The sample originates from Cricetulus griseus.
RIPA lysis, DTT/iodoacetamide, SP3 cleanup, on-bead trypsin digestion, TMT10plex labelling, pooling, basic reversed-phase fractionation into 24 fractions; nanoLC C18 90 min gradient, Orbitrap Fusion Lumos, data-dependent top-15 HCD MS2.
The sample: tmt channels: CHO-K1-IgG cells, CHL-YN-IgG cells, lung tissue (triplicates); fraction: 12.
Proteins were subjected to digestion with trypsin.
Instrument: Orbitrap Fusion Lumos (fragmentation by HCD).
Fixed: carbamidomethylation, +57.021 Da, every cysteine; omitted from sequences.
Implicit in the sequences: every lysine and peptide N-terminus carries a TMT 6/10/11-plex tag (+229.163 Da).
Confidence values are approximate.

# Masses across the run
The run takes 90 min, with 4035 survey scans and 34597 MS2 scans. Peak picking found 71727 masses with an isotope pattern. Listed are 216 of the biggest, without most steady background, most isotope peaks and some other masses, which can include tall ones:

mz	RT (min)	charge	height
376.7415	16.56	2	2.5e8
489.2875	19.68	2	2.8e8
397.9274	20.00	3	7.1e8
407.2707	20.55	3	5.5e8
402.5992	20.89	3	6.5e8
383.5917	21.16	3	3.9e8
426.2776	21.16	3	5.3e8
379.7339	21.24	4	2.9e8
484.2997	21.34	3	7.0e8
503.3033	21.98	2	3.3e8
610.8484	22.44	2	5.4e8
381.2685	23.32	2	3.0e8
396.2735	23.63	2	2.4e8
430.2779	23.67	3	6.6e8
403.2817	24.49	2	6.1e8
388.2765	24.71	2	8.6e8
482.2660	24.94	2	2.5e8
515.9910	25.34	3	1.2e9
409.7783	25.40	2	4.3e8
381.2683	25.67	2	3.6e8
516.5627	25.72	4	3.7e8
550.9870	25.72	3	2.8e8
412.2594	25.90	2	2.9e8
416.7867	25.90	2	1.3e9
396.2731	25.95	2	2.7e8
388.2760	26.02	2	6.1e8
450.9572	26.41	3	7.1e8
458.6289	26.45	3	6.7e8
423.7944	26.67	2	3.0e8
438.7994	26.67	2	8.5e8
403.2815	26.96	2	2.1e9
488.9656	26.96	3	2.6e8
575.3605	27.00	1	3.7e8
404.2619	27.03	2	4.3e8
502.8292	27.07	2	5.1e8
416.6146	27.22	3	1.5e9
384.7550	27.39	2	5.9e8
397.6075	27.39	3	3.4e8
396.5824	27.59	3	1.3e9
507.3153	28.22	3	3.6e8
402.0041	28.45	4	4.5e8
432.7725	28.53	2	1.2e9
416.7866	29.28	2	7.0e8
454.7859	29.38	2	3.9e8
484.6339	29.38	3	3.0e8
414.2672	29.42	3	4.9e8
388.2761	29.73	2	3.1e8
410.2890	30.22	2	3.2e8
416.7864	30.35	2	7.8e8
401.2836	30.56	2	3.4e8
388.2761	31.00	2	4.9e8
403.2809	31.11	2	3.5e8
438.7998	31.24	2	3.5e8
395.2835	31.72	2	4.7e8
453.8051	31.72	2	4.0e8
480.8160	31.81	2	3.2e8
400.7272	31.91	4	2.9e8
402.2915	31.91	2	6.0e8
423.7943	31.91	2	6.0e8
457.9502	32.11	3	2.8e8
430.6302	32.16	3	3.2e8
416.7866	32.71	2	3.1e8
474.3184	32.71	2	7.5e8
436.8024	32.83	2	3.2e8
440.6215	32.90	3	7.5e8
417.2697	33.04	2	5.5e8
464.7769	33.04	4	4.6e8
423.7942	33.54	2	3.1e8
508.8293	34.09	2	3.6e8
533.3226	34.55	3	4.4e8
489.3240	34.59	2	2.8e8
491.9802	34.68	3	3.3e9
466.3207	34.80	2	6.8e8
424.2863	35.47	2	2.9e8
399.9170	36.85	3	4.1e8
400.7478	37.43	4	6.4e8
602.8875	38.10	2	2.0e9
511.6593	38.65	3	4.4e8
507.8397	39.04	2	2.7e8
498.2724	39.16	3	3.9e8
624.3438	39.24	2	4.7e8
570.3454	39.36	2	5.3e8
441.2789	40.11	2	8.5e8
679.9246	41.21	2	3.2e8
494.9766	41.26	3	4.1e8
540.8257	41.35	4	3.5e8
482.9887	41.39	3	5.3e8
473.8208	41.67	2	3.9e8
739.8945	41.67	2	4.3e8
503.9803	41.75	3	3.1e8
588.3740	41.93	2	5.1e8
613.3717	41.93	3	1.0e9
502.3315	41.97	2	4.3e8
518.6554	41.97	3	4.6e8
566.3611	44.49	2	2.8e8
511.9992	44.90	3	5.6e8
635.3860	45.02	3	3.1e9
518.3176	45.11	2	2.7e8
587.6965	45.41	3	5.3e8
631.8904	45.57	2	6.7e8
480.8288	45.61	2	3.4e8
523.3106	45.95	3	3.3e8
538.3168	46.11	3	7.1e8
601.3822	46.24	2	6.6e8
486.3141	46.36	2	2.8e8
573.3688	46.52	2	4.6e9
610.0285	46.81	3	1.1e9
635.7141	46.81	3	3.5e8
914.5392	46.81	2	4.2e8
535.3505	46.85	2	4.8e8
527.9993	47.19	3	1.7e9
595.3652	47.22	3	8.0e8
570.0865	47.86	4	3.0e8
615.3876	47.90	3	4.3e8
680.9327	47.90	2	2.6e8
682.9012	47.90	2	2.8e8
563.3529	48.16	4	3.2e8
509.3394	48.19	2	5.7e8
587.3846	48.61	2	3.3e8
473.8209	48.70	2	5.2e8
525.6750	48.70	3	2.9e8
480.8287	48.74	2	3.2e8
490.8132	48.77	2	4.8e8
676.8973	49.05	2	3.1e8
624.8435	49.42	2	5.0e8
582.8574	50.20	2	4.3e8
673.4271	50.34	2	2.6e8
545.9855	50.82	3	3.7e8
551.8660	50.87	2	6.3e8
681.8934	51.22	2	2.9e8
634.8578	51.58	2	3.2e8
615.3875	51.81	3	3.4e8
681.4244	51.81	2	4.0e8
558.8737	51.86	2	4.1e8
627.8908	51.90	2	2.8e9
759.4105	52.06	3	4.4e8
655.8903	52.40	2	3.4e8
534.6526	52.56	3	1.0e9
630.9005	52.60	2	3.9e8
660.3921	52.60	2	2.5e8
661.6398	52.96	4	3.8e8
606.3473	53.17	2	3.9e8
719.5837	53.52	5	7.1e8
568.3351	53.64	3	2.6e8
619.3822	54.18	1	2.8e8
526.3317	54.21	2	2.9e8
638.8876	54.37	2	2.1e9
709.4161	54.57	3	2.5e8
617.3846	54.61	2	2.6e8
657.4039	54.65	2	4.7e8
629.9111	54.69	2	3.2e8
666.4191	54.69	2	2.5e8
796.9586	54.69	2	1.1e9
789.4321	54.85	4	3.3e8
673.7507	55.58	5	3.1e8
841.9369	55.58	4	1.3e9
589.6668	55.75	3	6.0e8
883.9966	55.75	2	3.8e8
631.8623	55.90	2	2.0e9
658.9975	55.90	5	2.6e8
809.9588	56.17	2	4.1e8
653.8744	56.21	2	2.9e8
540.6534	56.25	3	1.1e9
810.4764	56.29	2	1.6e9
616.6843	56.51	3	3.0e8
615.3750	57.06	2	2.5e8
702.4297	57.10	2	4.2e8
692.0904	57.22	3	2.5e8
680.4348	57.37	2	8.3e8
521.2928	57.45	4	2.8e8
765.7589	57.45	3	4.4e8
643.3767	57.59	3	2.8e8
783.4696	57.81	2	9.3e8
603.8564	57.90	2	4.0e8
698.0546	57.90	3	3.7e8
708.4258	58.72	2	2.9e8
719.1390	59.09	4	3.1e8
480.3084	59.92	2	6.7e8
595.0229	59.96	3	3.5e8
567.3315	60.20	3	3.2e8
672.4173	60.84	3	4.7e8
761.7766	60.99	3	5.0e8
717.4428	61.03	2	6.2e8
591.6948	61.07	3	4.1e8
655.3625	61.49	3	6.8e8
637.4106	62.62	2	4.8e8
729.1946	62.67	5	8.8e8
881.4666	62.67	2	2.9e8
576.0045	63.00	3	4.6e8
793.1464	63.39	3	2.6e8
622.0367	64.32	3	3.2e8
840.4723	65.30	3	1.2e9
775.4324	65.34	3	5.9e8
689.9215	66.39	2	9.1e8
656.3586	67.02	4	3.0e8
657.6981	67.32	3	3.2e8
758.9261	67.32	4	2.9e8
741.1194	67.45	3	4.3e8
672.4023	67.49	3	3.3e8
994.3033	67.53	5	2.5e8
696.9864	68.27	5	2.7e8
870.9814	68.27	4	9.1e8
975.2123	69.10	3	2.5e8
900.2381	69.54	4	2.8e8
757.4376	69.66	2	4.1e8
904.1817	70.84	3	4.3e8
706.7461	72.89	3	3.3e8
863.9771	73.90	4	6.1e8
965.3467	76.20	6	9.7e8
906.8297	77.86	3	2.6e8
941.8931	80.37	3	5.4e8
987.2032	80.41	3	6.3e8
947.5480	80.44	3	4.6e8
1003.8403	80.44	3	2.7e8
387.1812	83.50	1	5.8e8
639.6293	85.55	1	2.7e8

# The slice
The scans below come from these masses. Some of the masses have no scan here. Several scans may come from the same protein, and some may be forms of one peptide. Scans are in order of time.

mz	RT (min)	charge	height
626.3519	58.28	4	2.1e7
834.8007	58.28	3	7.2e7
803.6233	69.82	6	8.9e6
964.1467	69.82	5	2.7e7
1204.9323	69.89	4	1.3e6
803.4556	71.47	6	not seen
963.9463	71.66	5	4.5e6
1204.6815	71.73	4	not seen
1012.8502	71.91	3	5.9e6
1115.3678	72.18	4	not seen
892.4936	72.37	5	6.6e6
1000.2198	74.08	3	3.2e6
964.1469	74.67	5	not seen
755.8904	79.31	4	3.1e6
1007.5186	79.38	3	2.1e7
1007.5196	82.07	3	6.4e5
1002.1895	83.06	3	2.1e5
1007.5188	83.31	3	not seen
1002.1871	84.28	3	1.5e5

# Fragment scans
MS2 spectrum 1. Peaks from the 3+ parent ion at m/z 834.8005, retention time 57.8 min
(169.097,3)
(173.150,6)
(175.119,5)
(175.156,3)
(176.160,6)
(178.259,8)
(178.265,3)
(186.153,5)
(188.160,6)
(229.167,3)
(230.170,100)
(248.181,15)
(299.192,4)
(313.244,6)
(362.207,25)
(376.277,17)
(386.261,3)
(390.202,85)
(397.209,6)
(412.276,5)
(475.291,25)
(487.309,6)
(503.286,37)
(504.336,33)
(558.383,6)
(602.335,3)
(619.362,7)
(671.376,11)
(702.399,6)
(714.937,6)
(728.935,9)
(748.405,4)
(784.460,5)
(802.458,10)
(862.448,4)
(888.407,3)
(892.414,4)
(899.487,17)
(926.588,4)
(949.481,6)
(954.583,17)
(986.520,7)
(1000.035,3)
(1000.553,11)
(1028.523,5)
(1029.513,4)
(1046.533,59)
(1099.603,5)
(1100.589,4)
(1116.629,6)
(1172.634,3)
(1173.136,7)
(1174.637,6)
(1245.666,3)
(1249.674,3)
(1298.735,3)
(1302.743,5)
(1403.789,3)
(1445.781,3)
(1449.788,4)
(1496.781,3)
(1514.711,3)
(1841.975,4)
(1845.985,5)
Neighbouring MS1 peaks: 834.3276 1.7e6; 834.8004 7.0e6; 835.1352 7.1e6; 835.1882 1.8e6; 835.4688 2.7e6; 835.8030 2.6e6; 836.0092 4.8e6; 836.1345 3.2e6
Suggested sequence: CIPALDSLKPSNEDQK, 99%
From: 60 kDa heat shock protein, mitochondrial (HSPD1, P18687)
Interpreted peaks: 169.097 internal PA | 230.170 cleaved tag | 362.207 a1 | 376.277 y1 | 390.202 b1 | 397.209 internal PALD | 475.291 a2 | 487.309 y2-NH3 | 503.286 b2 | 504.336 y2 | 558.383 internal SLK | 602.335 y3-NH3 | 619.362 y3 | 671.376 b4 | 702.399 y8^2+ | 728.935 b9^2+ | 748.405 y4 | 784.460 b5 | 802.458 y10^2+ | 862.448 y5 | 899.487 b6 | 949.481 y6 | 986.520 b7 | 1000.035 b14^2+ | 1000.553 y14^2+ | 1028.523 y7-H2O | 1029.513 y7-NH3 | 1046.533 y7 | 1099.603 b8 | 1403.789 y8

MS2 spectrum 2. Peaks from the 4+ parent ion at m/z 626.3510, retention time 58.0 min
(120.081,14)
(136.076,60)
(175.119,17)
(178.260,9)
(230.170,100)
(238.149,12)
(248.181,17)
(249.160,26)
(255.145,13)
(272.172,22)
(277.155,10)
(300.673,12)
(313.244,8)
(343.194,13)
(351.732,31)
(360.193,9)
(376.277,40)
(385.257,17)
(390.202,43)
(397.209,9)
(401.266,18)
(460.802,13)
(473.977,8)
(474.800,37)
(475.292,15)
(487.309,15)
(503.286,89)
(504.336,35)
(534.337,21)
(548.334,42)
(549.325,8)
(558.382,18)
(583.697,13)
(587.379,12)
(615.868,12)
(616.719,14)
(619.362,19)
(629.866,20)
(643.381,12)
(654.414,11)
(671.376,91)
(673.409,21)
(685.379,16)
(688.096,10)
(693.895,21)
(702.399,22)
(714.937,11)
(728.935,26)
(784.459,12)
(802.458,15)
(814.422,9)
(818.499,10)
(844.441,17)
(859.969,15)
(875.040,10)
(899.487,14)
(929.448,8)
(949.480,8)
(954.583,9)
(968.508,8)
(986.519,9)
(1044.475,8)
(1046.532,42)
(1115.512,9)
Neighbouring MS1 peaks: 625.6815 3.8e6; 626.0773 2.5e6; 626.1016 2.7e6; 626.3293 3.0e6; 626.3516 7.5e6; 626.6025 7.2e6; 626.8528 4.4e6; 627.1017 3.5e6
The same neutral mass as scan 1, at another charge and at about the same time. The peaks in common include scan 1's b9^2+, y1, y2, y3, y6, y7, y8^2+ and y10^2+.
Suggested sequence: CIPALDSLKPSNEDQK, 99%
From: 60 kDa heat shock protein, mitochondrial (HSPD1, P18687)
Interpreted peaks: 230.170 cleaved tag | 376.277 y1 | 390.202 b1 | 397.209 internal PALD | 475.292 a2 | 487.309 y2-NH3 | 503.286 b2 | 504.336 y2 | 558.382 internal SLK | 619.362 y3 | 643.381 a4 | 671.376 b4 | 673.409 internal DSLK | 702.399 y8^2+ | 728.935 b9^2+ | 784.459 b5 | 802.458 y10^2+ | 844.441 y5-H2O | 859.969 y11^2+ | 899.487 b6 | 949.480 y6 | 968.508 b7-H2O | 986.519 b7 | 1046.532 y7

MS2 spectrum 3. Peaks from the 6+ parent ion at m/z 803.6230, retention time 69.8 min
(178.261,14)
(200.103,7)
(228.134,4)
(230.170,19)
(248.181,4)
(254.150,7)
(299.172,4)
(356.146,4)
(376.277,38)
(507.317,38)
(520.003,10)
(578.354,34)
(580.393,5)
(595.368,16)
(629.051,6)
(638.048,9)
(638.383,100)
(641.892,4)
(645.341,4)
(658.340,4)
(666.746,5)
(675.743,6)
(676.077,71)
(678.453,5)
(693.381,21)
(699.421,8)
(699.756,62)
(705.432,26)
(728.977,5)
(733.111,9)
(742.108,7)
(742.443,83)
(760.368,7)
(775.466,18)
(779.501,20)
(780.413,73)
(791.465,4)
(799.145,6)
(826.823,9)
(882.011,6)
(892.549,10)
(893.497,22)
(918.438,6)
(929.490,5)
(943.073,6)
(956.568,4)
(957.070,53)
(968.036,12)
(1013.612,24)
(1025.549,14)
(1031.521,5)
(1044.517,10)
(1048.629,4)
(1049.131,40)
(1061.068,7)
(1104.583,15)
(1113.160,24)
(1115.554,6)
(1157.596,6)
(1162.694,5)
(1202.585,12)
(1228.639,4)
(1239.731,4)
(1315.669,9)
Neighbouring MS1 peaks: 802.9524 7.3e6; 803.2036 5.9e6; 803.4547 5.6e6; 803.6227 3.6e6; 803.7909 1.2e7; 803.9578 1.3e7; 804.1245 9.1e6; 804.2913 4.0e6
Suggested sequence: KQSKPVTTPEEIAQVATISAN[Deamidated]GDKDIGNIISDAMK, 95%
From: 60 kDa heat shock protein, mitochondrial (HSPD1, P18687)
Interpreted peaks: 200.103 internal AQ | 228.134 internal QV | 230.170 cleaved tag | 299.172 internal AQV | 356.146 internal PEE | 376.277 y1 | 507.317 y2 | 520.003 b8^3+ | 578.354 y3 | 580.393 b4^2+ | 595.368 b10^3+ | 638.383 b11^3+ | 645.341 internal N[Deamidated]GDK | 676.077 b12^3+ | 678.453 b6^2+ | 693.381 y4 | 699.756 b13^3+ | 728.977 b7^2+ | 742.443 b14^3+ | 775.466 b15^3+ | 779.501 b8^2+ | 780.413 y5 | 799.145 b16^3+ | 882.011 y12^2+ | 892.549 b10^2+ | 893.497 y6 | 957.070 b11^2+ | 968.036 y14^2+ | 1013.612 b12^2+ | 1025.549 y15^2+ | 1049.131 b13^2+ | 1061.068 y16^2+ | 1104.583 y17^2+ | 1113.160 b14^2+ | 1162.694 b15^2+ | 1239.731 b17-H2O^2+

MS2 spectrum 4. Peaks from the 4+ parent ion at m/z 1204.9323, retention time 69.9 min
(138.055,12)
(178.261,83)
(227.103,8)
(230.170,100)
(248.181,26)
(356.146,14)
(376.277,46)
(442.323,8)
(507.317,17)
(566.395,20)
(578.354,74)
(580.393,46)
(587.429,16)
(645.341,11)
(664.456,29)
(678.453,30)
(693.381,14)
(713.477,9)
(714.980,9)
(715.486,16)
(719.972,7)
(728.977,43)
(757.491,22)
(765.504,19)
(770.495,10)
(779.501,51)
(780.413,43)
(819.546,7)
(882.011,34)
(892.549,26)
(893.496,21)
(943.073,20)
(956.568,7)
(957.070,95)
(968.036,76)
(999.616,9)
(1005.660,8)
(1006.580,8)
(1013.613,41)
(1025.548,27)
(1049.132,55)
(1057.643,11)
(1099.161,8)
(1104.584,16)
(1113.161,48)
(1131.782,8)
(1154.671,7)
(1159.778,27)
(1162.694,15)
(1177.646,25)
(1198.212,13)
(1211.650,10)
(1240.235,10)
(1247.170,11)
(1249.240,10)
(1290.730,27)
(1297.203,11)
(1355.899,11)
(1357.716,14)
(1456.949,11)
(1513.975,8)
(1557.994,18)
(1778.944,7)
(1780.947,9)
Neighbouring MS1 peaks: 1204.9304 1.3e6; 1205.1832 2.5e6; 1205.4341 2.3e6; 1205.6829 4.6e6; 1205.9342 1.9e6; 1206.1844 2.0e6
The same neutral mass as scan 3, in a different charge state and at about the same time. Recurring here: that scan's y3, y4, y5, y6, y12^2+, y14^2+, y15^2+ and y17^2+.
Suggested sequence: KQSKPVTTPEEIAQVATISAN[Deamidated]GDKDIGNIISDAMK, 98%
From: 60 kDa heat shock protein, mitochondrial (HSPD1, P18687)
Interpreted peaks: 227.103 internal PE | 230.170 cleaved tag | 356.146 internal PEE | 376.277 y1 | 507.317 y2 | 578.354 y3 | 580.393 b4^2+ | 587.429 b1 | 645.341 internal N[Deamidated]GDK | 678.453 b6^2+ | 693.381 y4 | 715.486 b2 | 719.972 b7-H2O^2+ | 728.977 b7^2+ | 770.495 b8-H2O^2+ | 779.501 b8^2+ | 780.413 y5 | 882.011 y12^2+ | 892.549 b10^2+ | 893.496 y6 | 957.070 b11^2+ | 968.036 y14^2+ | 1006.580 y7 | 1013.613 b12^2+ | 1025.548 y15^2+ | 1049.132 b13^2+ | 1104.584 y17^2+ | 1113.161 b14^2+ | 1131.782 a4 | 1159.778 b4 | 1162.694 b15^2+ | 1177.646 y9 | 1198.212 b16^2+ | 1211.650 y19^2+ | 1247.170 y20^2+ | 1290.730 y10 | 1355.899 b6 | 1456.949 b7 | 1557.994 b8 | 1780.947 y30^2+

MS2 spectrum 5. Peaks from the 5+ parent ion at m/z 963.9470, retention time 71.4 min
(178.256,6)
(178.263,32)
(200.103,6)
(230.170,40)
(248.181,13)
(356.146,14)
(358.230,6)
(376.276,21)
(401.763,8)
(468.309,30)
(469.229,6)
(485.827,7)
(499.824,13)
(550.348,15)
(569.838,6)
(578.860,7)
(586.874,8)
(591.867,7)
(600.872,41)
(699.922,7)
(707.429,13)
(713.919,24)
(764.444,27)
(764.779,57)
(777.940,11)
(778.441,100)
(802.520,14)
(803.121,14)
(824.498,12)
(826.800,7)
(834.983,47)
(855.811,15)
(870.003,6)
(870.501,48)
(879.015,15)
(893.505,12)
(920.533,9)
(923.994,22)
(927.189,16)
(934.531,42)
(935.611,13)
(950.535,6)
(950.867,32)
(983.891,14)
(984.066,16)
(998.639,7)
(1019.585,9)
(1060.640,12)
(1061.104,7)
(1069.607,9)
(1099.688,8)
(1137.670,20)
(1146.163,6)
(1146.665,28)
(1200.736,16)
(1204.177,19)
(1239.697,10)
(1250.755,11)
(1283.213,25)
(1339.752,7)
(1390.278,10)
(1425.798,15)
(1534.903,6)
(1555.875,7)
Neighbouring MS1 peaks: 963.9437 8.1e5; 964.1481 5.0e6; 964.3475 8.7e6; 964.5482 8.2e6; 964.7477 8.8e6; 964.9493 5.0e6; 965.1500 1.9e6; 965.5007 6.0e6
Suggested sequence: QSKPVTTPEEIAQVATISANGDKDIGNIISDAMKK, 99%
From: 60 kDa heat shock protein, mitochondrial (HSPD1, P18687)
Interpreted peaks: 200.103 internal AQ | 230.170 cleaved tag | 356.146 internal PEE | 358.230 b1 | 376.276 y1 | 401.763 b3^2+ | 468.309 y4^2+ | 469.229 internal PEEI | 499.824 b5^2+ | 550.348 b6^2+ | 591.867 b7-H2O^2+ | 600.872 b7^2+ | 707.429 y13^3+ | 713.919 b9^2+ | 764.779 y15^3+ | 778.441 b10^2+ | 802.520 b3 | 824.498 y11^2+ | 834.983 b11^2+ | 870.501 b12^2+ | 934.531 b13^2+ | 935.611 y4 | 950.535 y21^3+ | 984.066 b14^2+ | 998.639 b5 | 1019.585 b15^2+ | 1060.640 y13^2+ | 1061.104 b16-H2O^2+ | 1099.688 b6 | 1137.670 y6 | 1146.665 y15^2+ | 1200.736 b7 | 1250.755 y7 | 1534.903 y10 | 1555.875 b10

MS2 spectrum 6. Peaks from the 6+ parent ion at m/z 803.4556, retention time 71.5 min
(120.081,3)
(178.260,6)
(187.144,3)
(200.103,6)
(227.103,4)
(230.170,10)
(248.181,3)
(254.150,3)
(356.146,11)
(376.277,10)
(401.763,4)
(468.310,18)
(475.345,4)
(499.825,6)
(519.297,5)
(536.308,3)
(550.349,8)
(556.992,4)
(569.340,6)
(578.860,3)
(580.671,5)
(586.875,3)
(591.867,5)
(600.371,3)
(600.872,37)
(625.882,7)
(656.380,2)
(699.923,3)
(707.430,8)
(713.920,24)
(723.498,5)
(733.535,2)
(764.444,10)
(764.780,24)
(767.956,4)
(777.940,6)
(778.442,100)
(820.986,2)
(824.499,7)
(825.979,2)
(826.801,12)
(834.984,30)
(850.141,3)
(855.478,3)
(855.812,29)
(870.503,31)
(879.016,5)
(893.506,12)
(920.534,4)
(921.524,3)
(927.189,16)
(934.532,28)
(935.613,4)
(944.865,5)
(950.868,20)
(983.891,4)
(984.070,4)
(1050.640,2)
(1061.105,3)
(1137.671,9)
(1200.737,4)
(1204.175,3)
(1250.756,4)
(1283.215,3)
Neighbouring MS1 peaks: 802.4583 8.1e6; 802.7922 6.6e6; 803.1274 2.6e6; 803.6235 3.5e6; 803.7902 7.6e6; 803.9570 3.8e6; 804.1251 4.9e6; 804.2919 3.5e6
Same neutral mass as scan 5, at another charge and at about the same time. Recurring here: scan 5's y1, y4, y4^2+, y6, y7, y11^2+, y13^3+ and y15^3+.
Suggested sequence: QSKPVTTPEEIAQVATISANGDKDIGNIISDAMKK, 98%
From: 60 kDa heat shock protein, mitochondrial (HSPD1, P18687)
Interpreted peaks: 200.103 internal AQ | 227.103 internal PE | 230.170 cleaved tag | 356.146 internal PEE | 376.277 y1 | 401.763 b3^2+ | 468.310 y4^2+ | 499.825 b5^2+ | 550.349 b6^2+ | 569.340 y6^2+ | 591.867 b7-H2O^2+ | 600.872 b7^2+ | 625.882 y7^2+ | 707.430 y13^3+ | 713.920 b9^2+ | 733.535 y2 | 764.780 y15^3+ | 767.956 y10^2+ | 778.442 b10^2+ | 824.499 y11^2+ | 825.979 b11-H2O^2+ | 834.984 b11^2+ | 855.478 y18^3+ | 870.503 b12^2+ | 934.532 b13^2+ | 935.613 y4 | 984.070 b14^2+ | 1050.640 y5 | 1061.105 b16-H2O^2+ | 1137.671 y6 | 1200.737 b7 | 1250.756 y7

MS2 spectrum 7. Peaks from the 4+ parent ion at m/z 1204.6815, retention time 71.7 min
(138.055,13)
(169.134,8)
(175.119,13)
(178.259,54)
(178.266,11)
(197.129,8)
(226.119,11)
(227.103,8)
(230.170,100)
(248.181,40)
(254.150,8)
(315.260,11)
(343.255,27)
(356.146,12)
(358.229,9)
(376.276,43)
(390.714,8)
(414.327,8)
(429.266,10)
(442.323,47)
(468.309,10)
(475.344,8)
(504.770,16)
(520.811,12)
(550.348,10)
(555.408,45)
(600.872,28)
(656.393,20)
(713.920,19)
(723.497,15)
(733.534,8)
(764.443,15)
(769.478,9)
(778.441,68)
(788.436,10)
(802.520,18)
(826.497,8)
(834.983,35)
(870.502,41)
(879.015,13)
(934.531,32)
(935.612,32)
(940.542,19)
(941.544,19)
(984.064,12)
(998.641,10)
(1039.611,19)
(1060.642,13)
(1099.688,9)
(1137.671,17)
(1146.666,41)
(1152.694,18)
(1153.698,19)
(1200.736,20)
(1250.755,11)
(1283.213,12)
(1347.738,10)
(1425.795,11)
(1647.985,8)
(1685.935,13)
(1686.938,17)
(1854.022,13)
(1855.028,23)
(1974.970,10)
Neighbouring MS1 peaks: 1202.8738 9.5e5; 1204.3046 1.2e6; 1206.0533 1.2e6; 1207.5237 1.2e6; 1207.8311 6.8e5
The same neutral mass as scan 5, at another charge and at about the same time. Shared peaks include scan 5's b14^2+, y1, y4, y4^2+, y6, y7, y13^2+ and y15^2+.
Suggested sequence: QSKPVTTPEEIAQVATISANGDKDIGNIISDAMKK, 99%
From: 60 kDa heat shock protein, mitochondrial (HSPD1, P18687)
Interpreted peaks: 169.134 internal PV-CO | 197.129 internal PV | 227.103 internal PE | 230.170 cleaved tag | 356.146 internal PEE | 358.229 b1 | 376.276 y1 | 468.309 y4^2+ | 550.348 b6^2+ | 600.872 b7^2+ | 713.920 b9^2+ | 733.534 y2 | 778.441 b10^2+ | 802.520 b3 | 834.983 b11^2+ | 870.502 b12^2+ | 934.531 b13^2+ | 935.612 y4 | 984.064 b14^2+ | 998.641 b5 | 1060.642 y13^2+ | 1099.688 b6 | 1137.671 y6 | 1146.666 y15^2+ | 1200.736 b7 | 1250.755 y7 | 1647.985 y11 | 1686.938 y26-NH3^2+

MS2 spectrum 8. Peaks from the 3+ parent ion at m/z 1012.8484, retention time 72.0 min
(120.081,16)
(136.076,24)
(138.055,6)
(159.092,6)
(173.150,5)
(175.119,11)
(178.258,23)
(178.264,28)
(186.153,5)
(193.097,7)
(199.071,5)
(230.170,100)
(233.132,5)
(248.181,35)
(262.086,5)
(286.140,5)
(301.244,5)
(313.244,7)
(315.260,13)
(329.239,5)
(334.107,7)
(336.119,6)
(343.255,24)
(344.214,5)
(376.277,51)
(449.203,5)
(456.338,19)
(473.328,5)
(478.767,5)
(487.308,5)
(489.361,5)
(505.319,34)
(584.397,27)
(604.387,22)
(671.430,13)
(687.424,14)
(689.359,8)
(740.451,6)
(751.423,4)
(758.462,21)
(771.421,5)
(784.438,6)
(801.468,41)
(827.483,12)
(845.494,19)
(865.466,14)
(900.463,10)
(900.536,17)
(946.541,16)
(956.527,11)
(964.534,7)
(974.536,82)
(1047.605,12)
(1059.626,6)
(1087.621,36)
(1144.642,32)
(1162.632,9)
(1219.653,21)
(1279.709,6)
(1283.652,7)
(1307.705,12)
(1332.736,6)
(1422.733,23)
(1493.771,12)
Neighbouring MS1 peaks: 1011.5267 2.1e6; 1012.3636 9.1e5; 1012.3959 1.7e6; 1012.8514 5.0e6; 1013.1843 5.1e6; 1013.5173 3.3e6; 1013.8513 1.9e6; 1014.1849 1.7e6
Suggested sequence: ILQSSSEIGYDAM[Oxidation]LGDFVNM[Oxidation]VEK, 99%
From: 60 kDa heat shock protein, mitochondrial (HSPD1, P18687)
Interpreted peaks: 120.081 Imm-F | 136.076 Imm-Y | 230.170 cleaved tag | 262.086 internal NM[Oxidation] | 286.140 internal LGD | 315.260 a1 | 334.107 internal DAM[Oxidation] | 336.119 internal GYD | 343.255 b1 | 376.277 y1 | 449.203 internal IGYD | 456.338 b2 | 487.308 y2-H2O | 505.319 y2 | 584.397 b3 | 604.387 y3 | 671.430 b4 | 687.424 y4-CH4SO | 740.451 b5-H2O | 751.423 y4 | 758.462 b5 | 801.468 y5-CH4SO | 827.483 b6-H2O | 845.494 b6 | 865.466 y5 | 900.536 y6-CH4SO | 946.541 a7 | 956.527 b7-H2O | 964.534 y6 | 974.536 b7 | 1047.605 y7-CH4SO | 1059.626 a8 | 1087.621 b8 | 1144.642 b9 | 1162.632 y8-CH4SO | 1219.653 y9-CH4SO | 1279.709 a10 | 1283.652 y9 | 1307.705 b10 | 1332.736 y10-CH4SO | 1422.733 b11 | 1493.771 b12

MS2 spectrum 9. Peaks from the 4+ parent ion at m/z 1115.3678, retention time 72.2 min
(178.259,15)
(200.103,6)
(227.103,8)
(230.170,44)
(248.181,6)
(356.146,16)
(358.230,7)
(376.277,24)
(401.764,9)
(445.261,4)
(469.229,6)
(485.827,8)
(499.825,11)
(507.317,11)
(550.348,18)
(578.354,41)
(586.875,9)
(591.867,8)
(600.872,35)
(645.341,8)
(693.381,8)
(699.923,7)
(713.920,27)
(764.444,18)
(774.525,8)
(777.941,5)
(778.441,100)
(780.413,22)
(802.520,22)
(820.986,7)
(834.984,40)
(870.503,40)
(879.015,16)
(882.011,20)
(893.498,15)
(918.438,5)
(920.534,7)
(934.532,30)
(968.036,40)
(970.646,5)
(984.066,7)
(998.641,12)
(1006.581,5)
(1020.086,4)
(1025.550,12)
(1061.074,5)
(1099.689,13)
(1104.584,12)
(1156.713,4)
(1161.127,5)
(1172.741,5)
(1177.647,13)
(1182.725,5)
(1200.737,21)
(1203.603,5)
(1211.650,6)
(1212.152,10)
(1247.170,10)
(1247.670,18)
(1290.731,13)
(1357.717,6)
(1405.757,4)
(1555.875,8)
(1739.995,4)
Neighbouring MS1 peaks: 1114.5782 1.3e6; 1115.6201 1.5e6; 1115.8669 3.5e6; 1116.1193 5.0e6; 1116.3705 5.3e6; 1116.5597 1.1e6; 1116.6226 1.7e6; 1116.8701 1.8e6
Against scan 6, the neutral mass is about 357.25 Da lighter. Recurring here: scan 6's b7^2+, b9^2+, b10^2+, b11^2+, b12^2+, b13^2+, b14^2+ and y1. Moved by the same mass: that scan's y4 to 578.354 (y3 here), y5 to 693.381 (y4 here), y6 to 780.413 (y5 here), y7 to 893.498 (y6 here).
Suggested sequence: QSKPVTTPEEIAQVATISANGDKDIGNIISDAMK, 99%
From: 60 kDa heat shock protein, mitochondrial (HSPD1, P18687)
Interpreted peaks: 200.103 internal AQ | 227.103 internal PE | 230.170 cleaved tag | 356.146 internal PEE | 358.230 b1 | 376.277 y1 | 401.764 b3^2+ | 445.261 b2 | 469.229 internal PEEI | 499.825 b5^2+ | 507.317 y2 | 550.348 b6^2+ | 578.354 y3 | 591.867 b7-H2O^2+ | 600.872 b7^2+ | 645.341 internal GDKD | 693.381 y4 | 713.920 b9^2+ | 774.525 a3 | 778.441 b10^2+ | 780.413 y5 | 802.520 b3 | 834.984 b11^2+ | 870.503 b12^2+ | 882.011 y12^2+ | 893.498 y6 | 934.532 b13^2+ | 968.036 y14^2+ | 970.646 a5 | 984.066 b14^2+ | 998.641 b5 | 1006.581 y7 | 1099.689 b6 | 1172.741 a7 | 1177.647 y9 | 1182.725 b7-H2O | 1200.737 b7 | 1290.731 y10 | 1405.757 y11 | 1555.875 b10 | 1739.995 b12

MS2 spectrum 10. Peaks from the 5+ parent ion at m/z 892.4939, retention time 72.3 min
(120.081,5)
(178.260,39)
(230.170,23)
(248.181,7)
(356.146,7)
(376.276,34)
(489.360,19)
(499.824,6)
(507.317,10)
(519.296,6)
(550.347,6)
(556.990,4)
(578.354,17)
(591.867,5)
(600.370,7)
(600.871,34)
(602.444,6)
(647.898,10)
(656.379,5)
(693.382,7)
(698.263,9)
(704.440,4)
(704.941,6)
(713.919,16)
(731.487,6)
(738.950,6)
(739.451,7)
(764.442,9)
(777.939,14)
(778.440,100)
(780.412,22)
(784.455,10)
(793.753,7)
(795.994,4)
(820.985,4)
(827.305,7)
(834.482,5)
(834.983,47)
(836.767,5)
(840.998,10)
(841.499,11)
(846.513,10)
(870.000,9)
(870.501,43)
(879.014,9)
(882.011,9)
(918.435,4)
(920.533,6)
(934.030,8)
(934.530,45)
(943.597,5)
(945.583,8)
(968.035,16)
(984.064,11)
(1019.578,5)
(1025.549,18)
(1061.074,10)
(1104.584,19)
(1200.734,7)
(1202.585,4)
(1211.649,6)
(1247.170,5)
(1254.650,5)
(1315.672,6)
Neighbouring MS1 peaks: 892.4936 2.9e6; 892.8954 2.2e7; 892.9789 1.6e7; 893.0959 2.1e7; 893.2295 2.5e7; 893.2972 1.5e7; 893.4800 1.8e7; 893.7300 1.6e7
Same neutral mass as scan 9, at another charge and at about the same time. Shared peaks include scan 9's b14^2+, y1, y2, y3, y4, y5, y12^2+ and y14^2+.
Suggested sequence: QSKPVTTPEEIAQVATISANGDKDIGNIISDAMK, 98%
From: 60 kDa heat shock protein, mitochondrial (HSPD1, P18687)
Interpreted peaks: 230.170 cleaved tag | 356.146 internal PEE | 376.276 y1 | 499.824 b5^2+ | 507.317 y2 | 550.347 b6^2+ | 578.354 y3 | 591.867 b7-H2O^2+ | 600.871 b7^2+ | 693.382 y4 | 713.919 b9^2+ | 778.440 b10^2+ | 780.412 y5 | 834.983 b11^2+ | 870.501 b12^2+ | 882.011 y12^2+ | 934.530 b13^2+ | 968.035 y14^2+ | 984.064 b14^2+ | 1019.578 b15^2+ | 1200.734 b7

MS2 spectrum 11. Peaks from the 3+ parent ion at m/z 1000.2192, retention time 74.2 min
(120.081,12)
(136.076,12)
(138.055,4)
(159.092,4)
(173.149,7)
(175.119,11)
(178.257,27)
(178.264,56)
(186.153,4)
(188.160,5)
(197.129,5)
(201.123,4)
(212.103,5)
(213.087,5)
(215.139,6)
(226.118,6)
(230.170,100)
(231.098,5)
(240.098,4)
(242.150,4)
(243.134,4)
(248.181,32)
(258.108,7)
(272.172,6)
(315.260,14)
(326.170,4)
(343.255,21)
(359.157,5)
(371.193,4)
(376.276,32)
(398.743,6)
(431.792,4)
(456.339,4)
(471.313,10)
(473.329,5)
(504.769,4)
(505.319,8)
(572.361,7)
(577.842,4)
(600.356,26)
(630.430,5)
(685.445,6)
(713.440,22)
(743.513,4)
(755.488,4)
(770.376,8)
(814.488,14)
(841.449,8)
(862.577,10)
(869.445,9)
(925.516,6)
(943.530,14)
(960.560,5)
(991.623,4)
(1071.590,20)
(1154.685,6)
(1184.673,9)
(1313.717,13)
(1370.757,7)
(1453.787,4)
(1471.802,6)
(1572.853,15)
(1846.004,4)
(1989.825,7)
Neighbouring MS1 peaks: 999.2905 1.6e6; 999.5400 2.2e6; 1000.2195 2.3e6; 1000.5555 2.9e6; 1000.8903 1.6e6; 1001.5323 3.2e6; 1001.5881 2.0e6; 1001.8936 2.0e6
Suggested sequence: IQEITEQLEITTSEYEKEK, 99%
From: 60 kDa heat shock protein, mitochondrial (HSPD1, P18687)
Interpreted peaks: 136.076 Imm-Y | 197.129 internal IT-H2O | 213.087 internal TE-H2O | 215.139 internal IT | 230.170 cleaved tag | 231.098 internal TE | 240.098 internal QE-H2O | 242.150 internal QL | 243.134 internal EI | 258.108 internal QE | 315.260 a1 | 343.255 b1 | 359.157 internal TEQ | 371.193 internal QEI | 376.276 y1 | 431.792 y3^2+ | 471.313 b2 | 505.319 y2 | 572.361 a3 | 577.842 y5^2+ | 600.356 b3 | 685.445 a4 | 713.440 b4 | 814.488 b5 | 862.577 y3 | 925.516 b6-H2O | 943.530 b6 | 991.623 y4 | 1071.590 b7 | 1154.685 y5 | 1184.673 b8 | 1313.717 b9 | 1370.757 y7 | 1453.787 y8-H2O | 1471.802 y8 | 1572.853 y9

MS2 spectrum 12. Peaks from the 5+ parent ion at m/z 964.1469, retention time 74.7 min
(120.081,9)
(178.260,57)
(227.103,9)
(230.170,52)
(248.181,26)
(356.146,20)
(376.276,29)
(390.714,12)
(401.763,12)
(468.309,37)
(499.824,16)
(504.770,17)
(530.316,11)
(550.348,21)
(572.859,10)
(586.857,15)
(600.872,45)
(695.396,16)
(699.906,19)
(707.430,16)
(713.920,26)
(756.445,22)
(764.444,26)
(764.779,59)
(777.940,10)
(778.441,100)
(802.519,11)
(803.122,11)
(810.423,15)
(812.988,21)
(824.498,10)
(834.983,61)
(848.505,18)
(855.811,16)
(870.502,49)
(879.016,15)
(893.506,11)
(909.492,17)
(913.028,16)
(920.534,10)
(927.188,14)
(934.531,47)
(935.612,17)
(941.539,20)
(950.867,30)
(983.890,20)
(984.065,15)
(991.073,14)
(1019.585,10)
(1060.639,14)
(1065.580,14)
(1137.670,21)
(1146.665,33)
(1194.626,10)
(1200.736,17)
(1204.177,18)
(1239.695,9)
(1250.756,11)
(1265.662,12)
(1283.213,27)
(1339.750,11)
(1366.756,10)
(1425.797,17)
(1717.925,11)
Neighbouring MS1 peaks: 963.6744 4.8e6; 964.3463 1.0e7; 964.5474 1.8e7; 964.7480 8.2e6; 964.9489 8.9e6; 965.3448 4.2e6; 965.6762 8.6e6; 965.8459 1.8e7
Against scan 5, this peptide measures about 1.00 Da heavier. Shared peaks include that scan's y4^2+, y6, y7, y11^2+, y13^2+, y13^3+, y15^2+ and y15^3+. Moved by the same mass, divided by the ion's charge: scan 5's y21^3+ to 950.867.
Suggested sequence: QSKPVTTPEEIAQVATISAN[Deamidated]GDKDIGNIISDAMKK, 95%
From: 60 kDa heat shock protein, mitochondrial (HSPD1, P18687)
Interpreted peaks: 227.103 internal PE | 230.170 cleaved tag | 356.146 internal PEE | 376.276 y1 | 401.763 b3^2+ | 468.309 y4^2+ | 499.824 b5^2+ | 530.316 internal GDK | 550.348 b6^2+ | 600.872 b7^2+ | 707.430 y13^3+ | 713.920 b9^2+ | 764.779 y15^3+ | 778.441 b10^2+ | 802.519 b3 | 803.122 y16^3+ | 824.498 y11^2+ | 834.983 b11^2+ | 855.811 y18^3+ | 870.502 b12^2+ | 893.506 y19^3+ | 927.188 y20^3+ | 934.531 b13^2+ | 935.612 y4 | 950.867 y21^3+ | 983.890 y22^3+ | 984.065 b14^2+ | 1019.585 b15^2+ | 1060.639 y13^2+ | 1137.670 y6 | 1146.665 y15^2+ | 1200.736 b7 | 1204.177 y16^2+ | 1239.695 y17^2+ | 1250.756 y7 | 1283.213 y18^2+ | 1339.750 y19^2+ | 1425.797 y21^2+

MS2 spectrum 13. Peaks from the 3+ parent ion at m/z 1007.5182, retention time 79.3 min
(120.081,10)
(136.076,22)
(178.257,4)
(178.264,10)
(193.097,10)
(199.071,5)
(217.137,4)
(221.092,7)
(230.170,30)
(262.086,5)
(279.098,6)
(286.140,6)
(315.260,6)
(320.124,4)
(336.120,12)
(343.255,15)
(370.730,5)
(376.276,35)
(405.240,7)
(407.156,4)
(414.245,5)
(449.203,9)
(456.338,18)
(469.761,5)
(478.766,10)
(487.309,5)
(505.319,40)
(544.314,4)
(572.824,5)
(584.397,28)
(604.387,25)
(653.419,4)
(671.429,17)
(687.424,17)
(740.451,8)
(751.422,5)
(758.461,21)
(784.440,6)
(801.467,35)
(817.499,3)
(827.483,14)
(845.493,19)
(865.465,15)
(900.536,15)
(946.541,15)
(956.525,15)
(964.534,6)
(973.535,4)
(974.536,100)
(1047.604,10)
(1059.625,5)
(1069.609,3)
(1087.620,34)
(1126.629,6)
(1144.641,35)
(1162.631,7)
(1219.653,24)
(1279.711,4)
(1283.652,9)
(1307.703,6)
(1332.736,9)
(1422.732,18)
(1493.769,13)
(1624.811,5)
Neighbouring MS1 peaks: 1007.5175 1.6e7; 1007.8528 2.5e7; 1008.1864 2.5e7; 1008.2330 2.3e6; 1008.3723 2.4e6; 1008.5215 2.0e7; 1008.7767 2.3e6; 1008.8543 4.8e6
Compared with scan 8, the neutral mass is about 15.99 Da lighter. The peaks in common include scan 8's b12, y1, y2, y3, y4, y5, y6 and y9.
Suggested sequence: ILQSSSEIGYDAMLGDFVNM[Oxidation]VEK, 99%
From: 60 kDa heat shock protein, mitochondrial (HSPD1, P18687)
Interpreted peaks: 120.081 Imm-F | 136.076 Imm-Y | 193.097 internal GY-CO | 221.092 internal GY | 230.170 cleaved tag | 262.086 internal NM[Oxidation] | 279.098 internal YD | 286.140 internal LGD | 315.260 a1 | 320.124 internal GDF | 336.120 internal GYD | 343.255 b1 | 376.276 y1 | 407.156 internal GYDA | 449.203 internal IGYD | 456.338 b2 | 487.309 y2-H2O | 505.319 y2 | 584.397 b3 | 604.387 y3 | 653.419 b4-H2O | 671.429 b4 | 687.424 y4-CH4SO | 740.451 b5-H2O | 751.422 y4 | 758.461 b5 | 801.467 y5-CH4SO | 817.499 a6 | 827.483 b6-H2O | 845.493 b6 | 865.465 y5 | 900.536 y6-CH4SO | 946.541 a7 | 956.525 b7-H2O | 964.534 y6 | 974.536 b7 | 1047.604 y7-CH4SO | 1059.625 a8 | 1069.609 b8-H2O | 1087.620 b8 | 1126.629 b9-H2O | 1144.641 b9 | 1162.631 y8-CH4SO | 1219.653 y9-CH4SO | 1279.711 a10 | 1283.652 y9 | 1307.703 b10 | 1332.736 y10-CH4SO | 1422.732 b11 | 1493.769 b12 | 1624.811 b13

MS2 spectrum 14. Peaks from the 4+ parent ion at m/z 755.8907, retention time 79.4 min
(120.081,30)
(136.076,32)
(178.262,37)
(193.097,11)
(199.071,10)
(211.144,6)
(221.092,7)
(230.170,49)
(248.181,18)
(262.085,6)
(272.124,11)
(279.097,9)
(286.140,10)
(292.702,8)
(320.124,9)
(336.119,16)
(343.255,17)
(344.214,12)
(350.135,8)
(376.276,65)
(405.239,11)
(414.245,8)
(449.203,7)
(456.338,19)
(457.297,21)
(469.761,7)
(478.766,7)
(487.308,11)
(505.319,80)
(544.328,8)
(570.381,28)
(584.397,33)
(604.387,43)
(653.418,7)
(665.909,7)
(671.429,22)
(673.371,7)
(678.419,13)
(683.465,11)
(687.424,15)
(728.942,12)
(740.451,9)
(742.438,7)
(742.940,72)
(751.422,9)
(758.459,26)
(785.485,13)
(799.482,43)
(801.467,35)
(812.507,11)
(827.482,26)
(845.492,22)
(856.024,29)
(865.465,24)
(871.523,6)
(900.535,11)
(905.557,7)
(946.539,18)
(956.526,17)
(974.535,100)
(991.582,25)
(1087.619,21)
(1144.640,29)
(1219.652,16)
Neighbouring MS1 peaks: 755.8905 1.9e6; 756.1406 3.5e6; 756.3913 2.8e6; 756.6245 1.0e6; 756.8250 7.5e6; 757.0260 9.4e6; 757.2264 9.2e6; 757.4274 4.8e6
Same neutral mass as scan 13, in a different charge state and at about the same time. Shared peaks include scan 13's b7, b8, b9, y1, y2, y3, y4 and y5.
Suggested sequence: ILQSSSEIGYDAMLGDFVNM[Oxidation]VEK, 99%
From: 60 kDa heat shock protein, mitochondrial (HSPD1, P18687)
Interpreted peaks: 120.081 Imm-F | 136.076 Imm-Y | 193.097 internal GY-CO | 221.092 internal GY | 230.170 cleaved tag | 262.085 internal NM[Oxidation] | 279.097 internal YD | 286.140 internal LGD | 320.124 internal GDF | 336.119 internal GYD | 343.255 b1 | 350.135 internal YDA | 376.276 y1 | 449.203 internal IGYD | 456.338 b2 | 487.308 y2-H2O | 505.319 y2 | 584.397 b3 | 604.387 y3 | 653.418 b4-H2O | 671.429 b4 | 687.424 y4-CH4SO | 740.451 b5-H2O | 751.422 y4 | 758.459 b5 | 801.467 y5-CH4SO | 827.482 b6-H2O | 845.492 b6 | 865.465 y5 | 900.535 y6-CH4SO | 946.539 a7 | 956.526 b7-H2O | 974.535 b7 | 1087.619 b8 | 1144.640 b9 | 1219.652 y9-CH4SO

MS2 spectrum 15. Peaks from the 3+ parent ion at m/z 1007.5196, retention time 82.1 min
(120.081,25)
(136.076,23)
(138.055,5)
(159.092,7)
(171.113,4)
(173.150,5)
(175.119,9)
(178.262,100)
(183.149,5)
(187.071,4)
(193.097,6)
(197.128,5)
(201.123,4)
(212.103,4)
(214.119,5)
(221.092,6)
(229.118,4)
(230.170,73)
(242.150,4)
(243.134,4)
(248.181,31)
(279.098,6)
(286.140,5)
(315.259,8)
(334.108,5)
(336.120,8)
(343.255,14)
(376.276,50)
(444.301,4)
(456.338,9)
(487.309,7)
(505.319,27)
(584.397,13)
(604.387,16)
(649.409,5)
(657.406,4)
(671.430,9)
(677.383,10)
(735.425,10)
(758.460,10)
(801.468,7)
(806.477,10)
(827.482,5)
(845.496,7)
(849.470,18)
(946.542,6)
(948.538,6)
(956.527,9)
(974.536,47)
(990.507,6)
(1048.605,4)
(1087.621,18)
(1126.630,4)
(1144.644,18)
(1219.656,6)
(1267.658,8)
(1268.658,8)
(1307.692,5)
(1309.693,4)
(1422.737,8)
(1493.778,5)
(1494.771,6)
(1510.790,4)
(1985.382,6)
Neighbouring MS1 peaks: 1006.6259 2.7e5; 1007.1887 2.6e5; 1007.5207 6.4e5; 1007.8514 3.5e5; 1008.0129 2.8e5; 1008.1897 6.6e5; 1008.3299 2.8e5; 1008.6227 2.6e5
Same neutral mass as scan 14, at another charge, but 3 min later. A modification may sit on another residue here, which would move the fragments between the two sites. Shared peaks include that scan's b5, b6, b7, b8, b9, y1, y2 and y3.
Suggested sequence: ILQSSSEIGYDAM[Oxidation]LGDFVNMVEK, 99%
From: 60 kDa heat shock protein, mitochondrial (HSPD1, P18687)
Interpreted peaks: 120.081 Imm-F | 136.076 Imm-Y | 171.113 internal IG | 187.071 internal DA | 193.097 internal GY-CO | 201.123 internal VE-CO | 214.119 internal VN | 221.092 internal GY | 229.118 internal VE | 230.170 cleaved tag | 242.150 internal LQ | 243.134 internal EI | 279.098 internal YD | 286.140 internal LGD | 315.259 a1 | 334.108 internal DAM[Oxidation] | 336.120 internal GYD | 343.255 b1 | 376.276 y1 | 456.338 b2 | 487.309 y2-H2O | 505.319 y2 | 584.397 b3 | 604.387 y3 | 671.430 b4 | 735.425 y4 | 758.460 b5 | 827.482 b6-H2O | 845.496 b6 | 849.470 y5 | 946.542 a7 | 948.538 y6 | 956.527 b7-H2O | 974.536 b7 | 1087.621 b8 | 1126.630 b9-H2O | 1144.644 b9 | 1267.658 y9 | 1268.658 y9 isotope | 1422.737 b11 | 1493.778 b12 | 1494.771 b12 isotope

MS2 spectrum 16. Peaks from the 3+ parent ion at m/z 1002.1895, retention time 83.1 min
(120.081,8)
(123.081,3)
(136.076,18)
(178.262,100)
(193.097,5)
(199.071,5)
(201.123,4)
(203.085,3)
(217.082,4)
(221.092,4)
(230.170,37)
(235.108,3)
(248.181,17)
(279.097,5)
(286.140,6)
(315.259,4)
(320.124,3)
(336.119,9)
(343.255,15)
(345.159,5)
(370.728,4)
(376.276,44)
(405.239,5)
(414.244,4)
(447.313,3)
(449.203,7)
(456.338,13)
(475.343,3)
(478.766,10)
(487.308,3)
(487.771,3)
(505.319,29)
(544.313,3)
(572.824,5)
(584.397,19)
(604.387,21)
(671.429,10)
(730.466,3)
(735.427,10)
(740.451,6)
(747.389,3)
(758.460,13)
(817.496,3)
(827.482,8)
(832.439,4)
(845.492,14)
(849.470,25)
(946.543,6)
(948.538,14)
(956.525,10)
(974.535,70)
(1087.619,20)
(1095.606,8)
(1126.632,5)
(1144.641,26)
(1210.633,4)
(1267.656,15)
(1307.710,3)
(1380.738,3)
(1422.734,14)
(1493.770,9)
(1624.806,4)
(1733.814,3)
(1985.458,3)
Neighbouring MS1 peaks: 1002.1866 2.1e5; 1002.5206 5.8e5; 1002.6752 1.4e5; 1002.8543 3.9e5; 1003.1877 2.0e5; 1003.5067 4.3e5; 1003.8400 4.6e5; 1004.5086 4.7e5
Against scan 13, the neutral mass is about 15.99 Da lighter. The peaks in common include that scan's b9, b10, b11, b12, b13, y1, y2 and y3. Shifted by that mass: that scan's y4 to 735.427, y5 to 849.470, y6 to 948.538, y9 to 1267.656.
Suggested sequence: ILQSSSEIGYDAMLGDFVNMVEK, 99%
From: 60 kDa heat shock protein, mitochondrial (HSPD1, P18687)
Interpreted peaks: 120.081 Imm-F | 136.076 Imm-Y | 193.097 internal GY-CO | 199.071 internal SE-H2O | 203.085 internal AM | 217.082 internal SE | 221.092 internal GY | 230.170 cleaved tag | 279.097 internal YD | 286.140 internal LGD | 315.259 a1 | 320.124 internal GDF | 336.119 internal GYD | 343.255 b1 | 345.159 internal VNM | 376.276 y1 | 449.203 internal IGYD | 456.338 b2 | 487.308 y2-H2O | 505.319 y2 | 584.397 b3 | 604.387 y3 | 671.429 b4 | 730.466 a5 | 735.427 y4 | 740.451 b5-H2O | 747.389 y11-H2O^2+ | 758.460 b5 | 817.496 a6 | 827.482 b6-H2O | 832.439 y5-NH3 | 845.492 b6 | 849.470 y5 | 946.543 a7 | 948.538 y6 | 956.525 b7-H2O | 974.535 b7 | 1087.619 b8 | 1095.606 y7 | 1126.632 b9-H2O | 1144.641 b9 | 1210.633 y8 | 1267.656 y9 | 1307.710 b10 | 1380.738 y10 | 1422.734 b11 | 1493.770 b12 | 1624.806 b13

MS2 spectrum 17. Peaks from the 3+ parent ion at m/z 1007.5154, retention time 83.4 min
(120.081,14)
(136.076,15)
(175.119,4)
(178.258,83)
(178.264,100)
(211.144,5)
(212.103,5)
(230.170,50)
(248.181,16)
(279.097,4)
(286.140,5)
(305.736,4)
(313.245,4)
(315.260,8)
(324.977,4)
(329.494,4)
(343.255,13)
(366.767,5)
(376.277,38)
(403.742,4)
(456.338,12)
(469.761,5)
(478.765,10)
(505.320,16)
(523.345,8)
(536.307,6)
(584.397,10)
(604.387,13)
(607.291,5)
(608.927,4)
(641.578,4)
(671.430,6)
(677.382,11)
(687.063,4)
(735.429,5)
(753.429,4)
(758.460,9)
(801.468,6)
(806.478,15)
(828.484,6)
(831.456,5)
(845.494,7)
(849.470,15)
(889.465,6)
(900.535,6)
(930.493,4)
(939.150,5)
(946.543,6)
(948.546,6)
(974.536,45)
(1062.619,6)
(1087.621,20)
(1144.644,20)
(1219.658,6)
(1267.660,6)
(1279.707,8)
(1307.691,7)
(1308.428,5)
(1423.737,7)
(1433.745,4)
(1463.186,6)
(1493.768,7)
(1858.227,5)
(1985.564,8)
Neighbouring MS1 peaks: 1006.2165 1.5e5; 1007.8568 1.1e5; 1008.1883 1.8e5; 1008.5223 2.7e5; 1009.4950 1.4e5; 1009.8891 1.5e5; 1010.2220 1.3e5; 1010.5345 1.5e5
Same precursor as scan 13, but 4 min later. A modification may sit on another residue here, which would move the fragments between the two sites. The peaks in common include that scan's b6, b7, b8, b9, b12, y1, y2 and y3.
Suggested sequence: ILQSSSEIGYDAM[Oxidation]LGDFVNMVEK, 99%
From: 60 kDa heat shock protein, mitochondrial (HSPD1, P18687)
Interpreted peaks: 120.081 Imm-F | 136.076 Imm-Y | 230.170 cleaved tag | 286.140 internal LGD | 315.260 a1 | 343.255 b1 | 376.277 y1 | 456.338 b2 | 505.320 y2 | 584.397 b3 | 604.387 y3 | 671.430 b4 | 735.429 y4 | 758.460 b5 | 831.456 y5-H2O | 845.494 b6 | 849.470 y5 | 946.543 a7 | 948.546 y6 | 974.536 b7 | 1087.621 b8 | 1144.644 b9 | 1267.660 y9 | 1493.768 b12

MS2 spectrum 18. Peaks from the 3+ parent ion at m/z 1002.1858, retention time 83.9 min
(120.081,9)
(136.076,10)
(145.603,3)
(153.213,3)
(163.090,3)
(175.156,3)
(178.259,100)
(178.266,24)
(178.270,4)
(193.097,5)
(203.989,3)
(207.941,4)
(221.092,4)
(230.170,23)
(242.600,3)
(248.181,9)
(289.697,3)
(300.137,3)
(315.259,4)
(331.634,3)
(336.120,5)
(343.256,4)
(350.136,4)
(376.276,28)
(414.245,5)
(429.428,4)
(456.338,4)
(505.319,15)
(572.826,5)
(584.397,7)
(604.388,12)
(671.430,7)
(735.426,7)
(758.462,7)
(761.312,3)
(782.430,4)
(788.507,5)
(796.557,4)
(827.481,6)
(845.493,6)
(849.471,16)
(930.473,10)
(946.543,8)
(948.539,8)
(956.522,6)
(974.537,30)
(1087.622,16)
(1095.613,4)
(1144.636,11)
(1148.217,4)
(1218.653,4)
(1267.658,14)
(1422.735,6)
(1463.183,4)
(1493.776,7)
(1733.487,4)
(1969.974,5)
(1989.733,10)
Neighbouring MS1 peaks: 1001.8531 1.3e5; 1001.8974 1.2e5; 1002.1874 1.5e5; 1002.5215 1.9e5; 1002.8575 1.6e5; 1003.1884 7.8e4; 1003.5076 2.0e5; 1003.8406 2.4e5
Same precursor as scan 16. Recurring here: scan 16's y1, y2, y3, y4, y5, y6, y7 and y9.
Suggested sequence: ILQSSSEIGYDAMLGDFVNMVEK, 99%
From: 60 kDa heat shock protein, mitochondrial (HSPD1, P18687)
Interpreted peaks: 120.081 Imm-F | 136.076 Imm-Y | 193.097 internal GY-CO | 221.092 internal GY | 230.170 cleaved tag | 315.259 a1 | 336.120 internal GYD | 343.256 b1 | 350.136 internal YDA | 376.276 y1 | 456.338 b2 | 505.319 y2 | 584.397 b3 | 604.388 y3 | 671.430 b4 | 735.426 y4 | 758.462 b5 | 827.481 b6-H2O | 845.493 b6 | 849.471 y5 | 946.543 a7 | 948.539 y6 | 956.522 b7-H2O | 974.537 b7 | 1087.622 b8 | 1095.613 y7 | 1144.636 b9 | 1267.658 y9 | 1422.735 b11 | 1493.776 b12

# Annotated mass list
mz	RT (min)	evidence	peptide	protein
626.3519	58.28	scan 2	CIPALDSLKPSNEDQK	HSPD1
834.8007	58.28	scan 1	CIPALDSLKPSNEDQK	HSPD1
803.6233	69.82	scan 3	KQSKPVTTPEEIAQVATISAN[Deamidated]GDKDIGNIISDAMK	HSPD1
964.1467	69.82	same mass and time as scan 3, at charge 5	KQSKPVTTPEEIAQVATISAN[Deamidated]GDKDIGNIISDAMK	HSPD1
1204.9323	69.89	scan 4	KQSKPVTTPEEIAQVATISAN[Deamidated]GDKDIGNIISDAMK	HSPD1
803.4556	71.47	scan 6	QSKPVTTPEEIAQVATISANGDKDIGNIISDAMKK	HSPD1
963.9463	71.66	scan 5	QSKPVTTPEEIAQVATISANGDKDIGNIISDAMKK	HSPD1
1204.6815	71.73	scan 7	QSKPVTTPEEIAQVATISANGDKDIGNIISDAMKK	HSPD1
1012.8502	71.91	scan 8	ILQSSSEIGYDAM[Oxidation]LGDFVNM[Oxidation]VEK	HSPD1
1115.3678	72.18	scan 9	QSKPVTTPEEIAQVATISANGDKDIGNIISDAMK	HSPD1
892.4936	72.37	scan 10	QSKPVTTPEEIAQVATISANGDKDIGNIISDAMK	HSPD1
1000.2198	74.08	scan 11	IQEITEQLEITTSEYEKEK	HSPD1
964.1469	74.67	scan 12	QSKPVTTPEEIAQVATISAN[Deamidated]GDKDIGNIISDAMKK	HSPD1
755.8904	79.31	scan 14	ILQSSSEIGYDAMLGDFVNM[Oxidation]VEK	HSPD1
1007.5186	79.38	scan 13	ILQSSSEIGYDAMLGDFVNM[Oxidation]VEK	HSPD1
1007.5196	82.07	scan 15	ILQSSSEIGYDAM[Oxidation]LGDFVNMVEK	HSPD1
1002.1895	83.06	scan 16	ILQSSSEIGYDAMLGDFVNMVEK	HSPD1
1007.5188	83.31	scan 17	ILQSSSEIGYDAM[Oxidation]LGDFVNMVEK	HSPD1
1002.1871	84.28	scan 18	ILQSSSEIGYDAMLGDFVNMVEK	HSPD1

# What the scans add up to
- Scans 1, 2, 3, 4, 5, 6, 7, 8, 9, 10, 11, 12, 13, 14, 15, 16, 17 and 18: 6 peptides of 60 kDa heat shock protein, mitochondrial (HSPD1, P18687). These scans cover residues 157-192, 371-389, 447-462 and 494-516 of its 573 residues.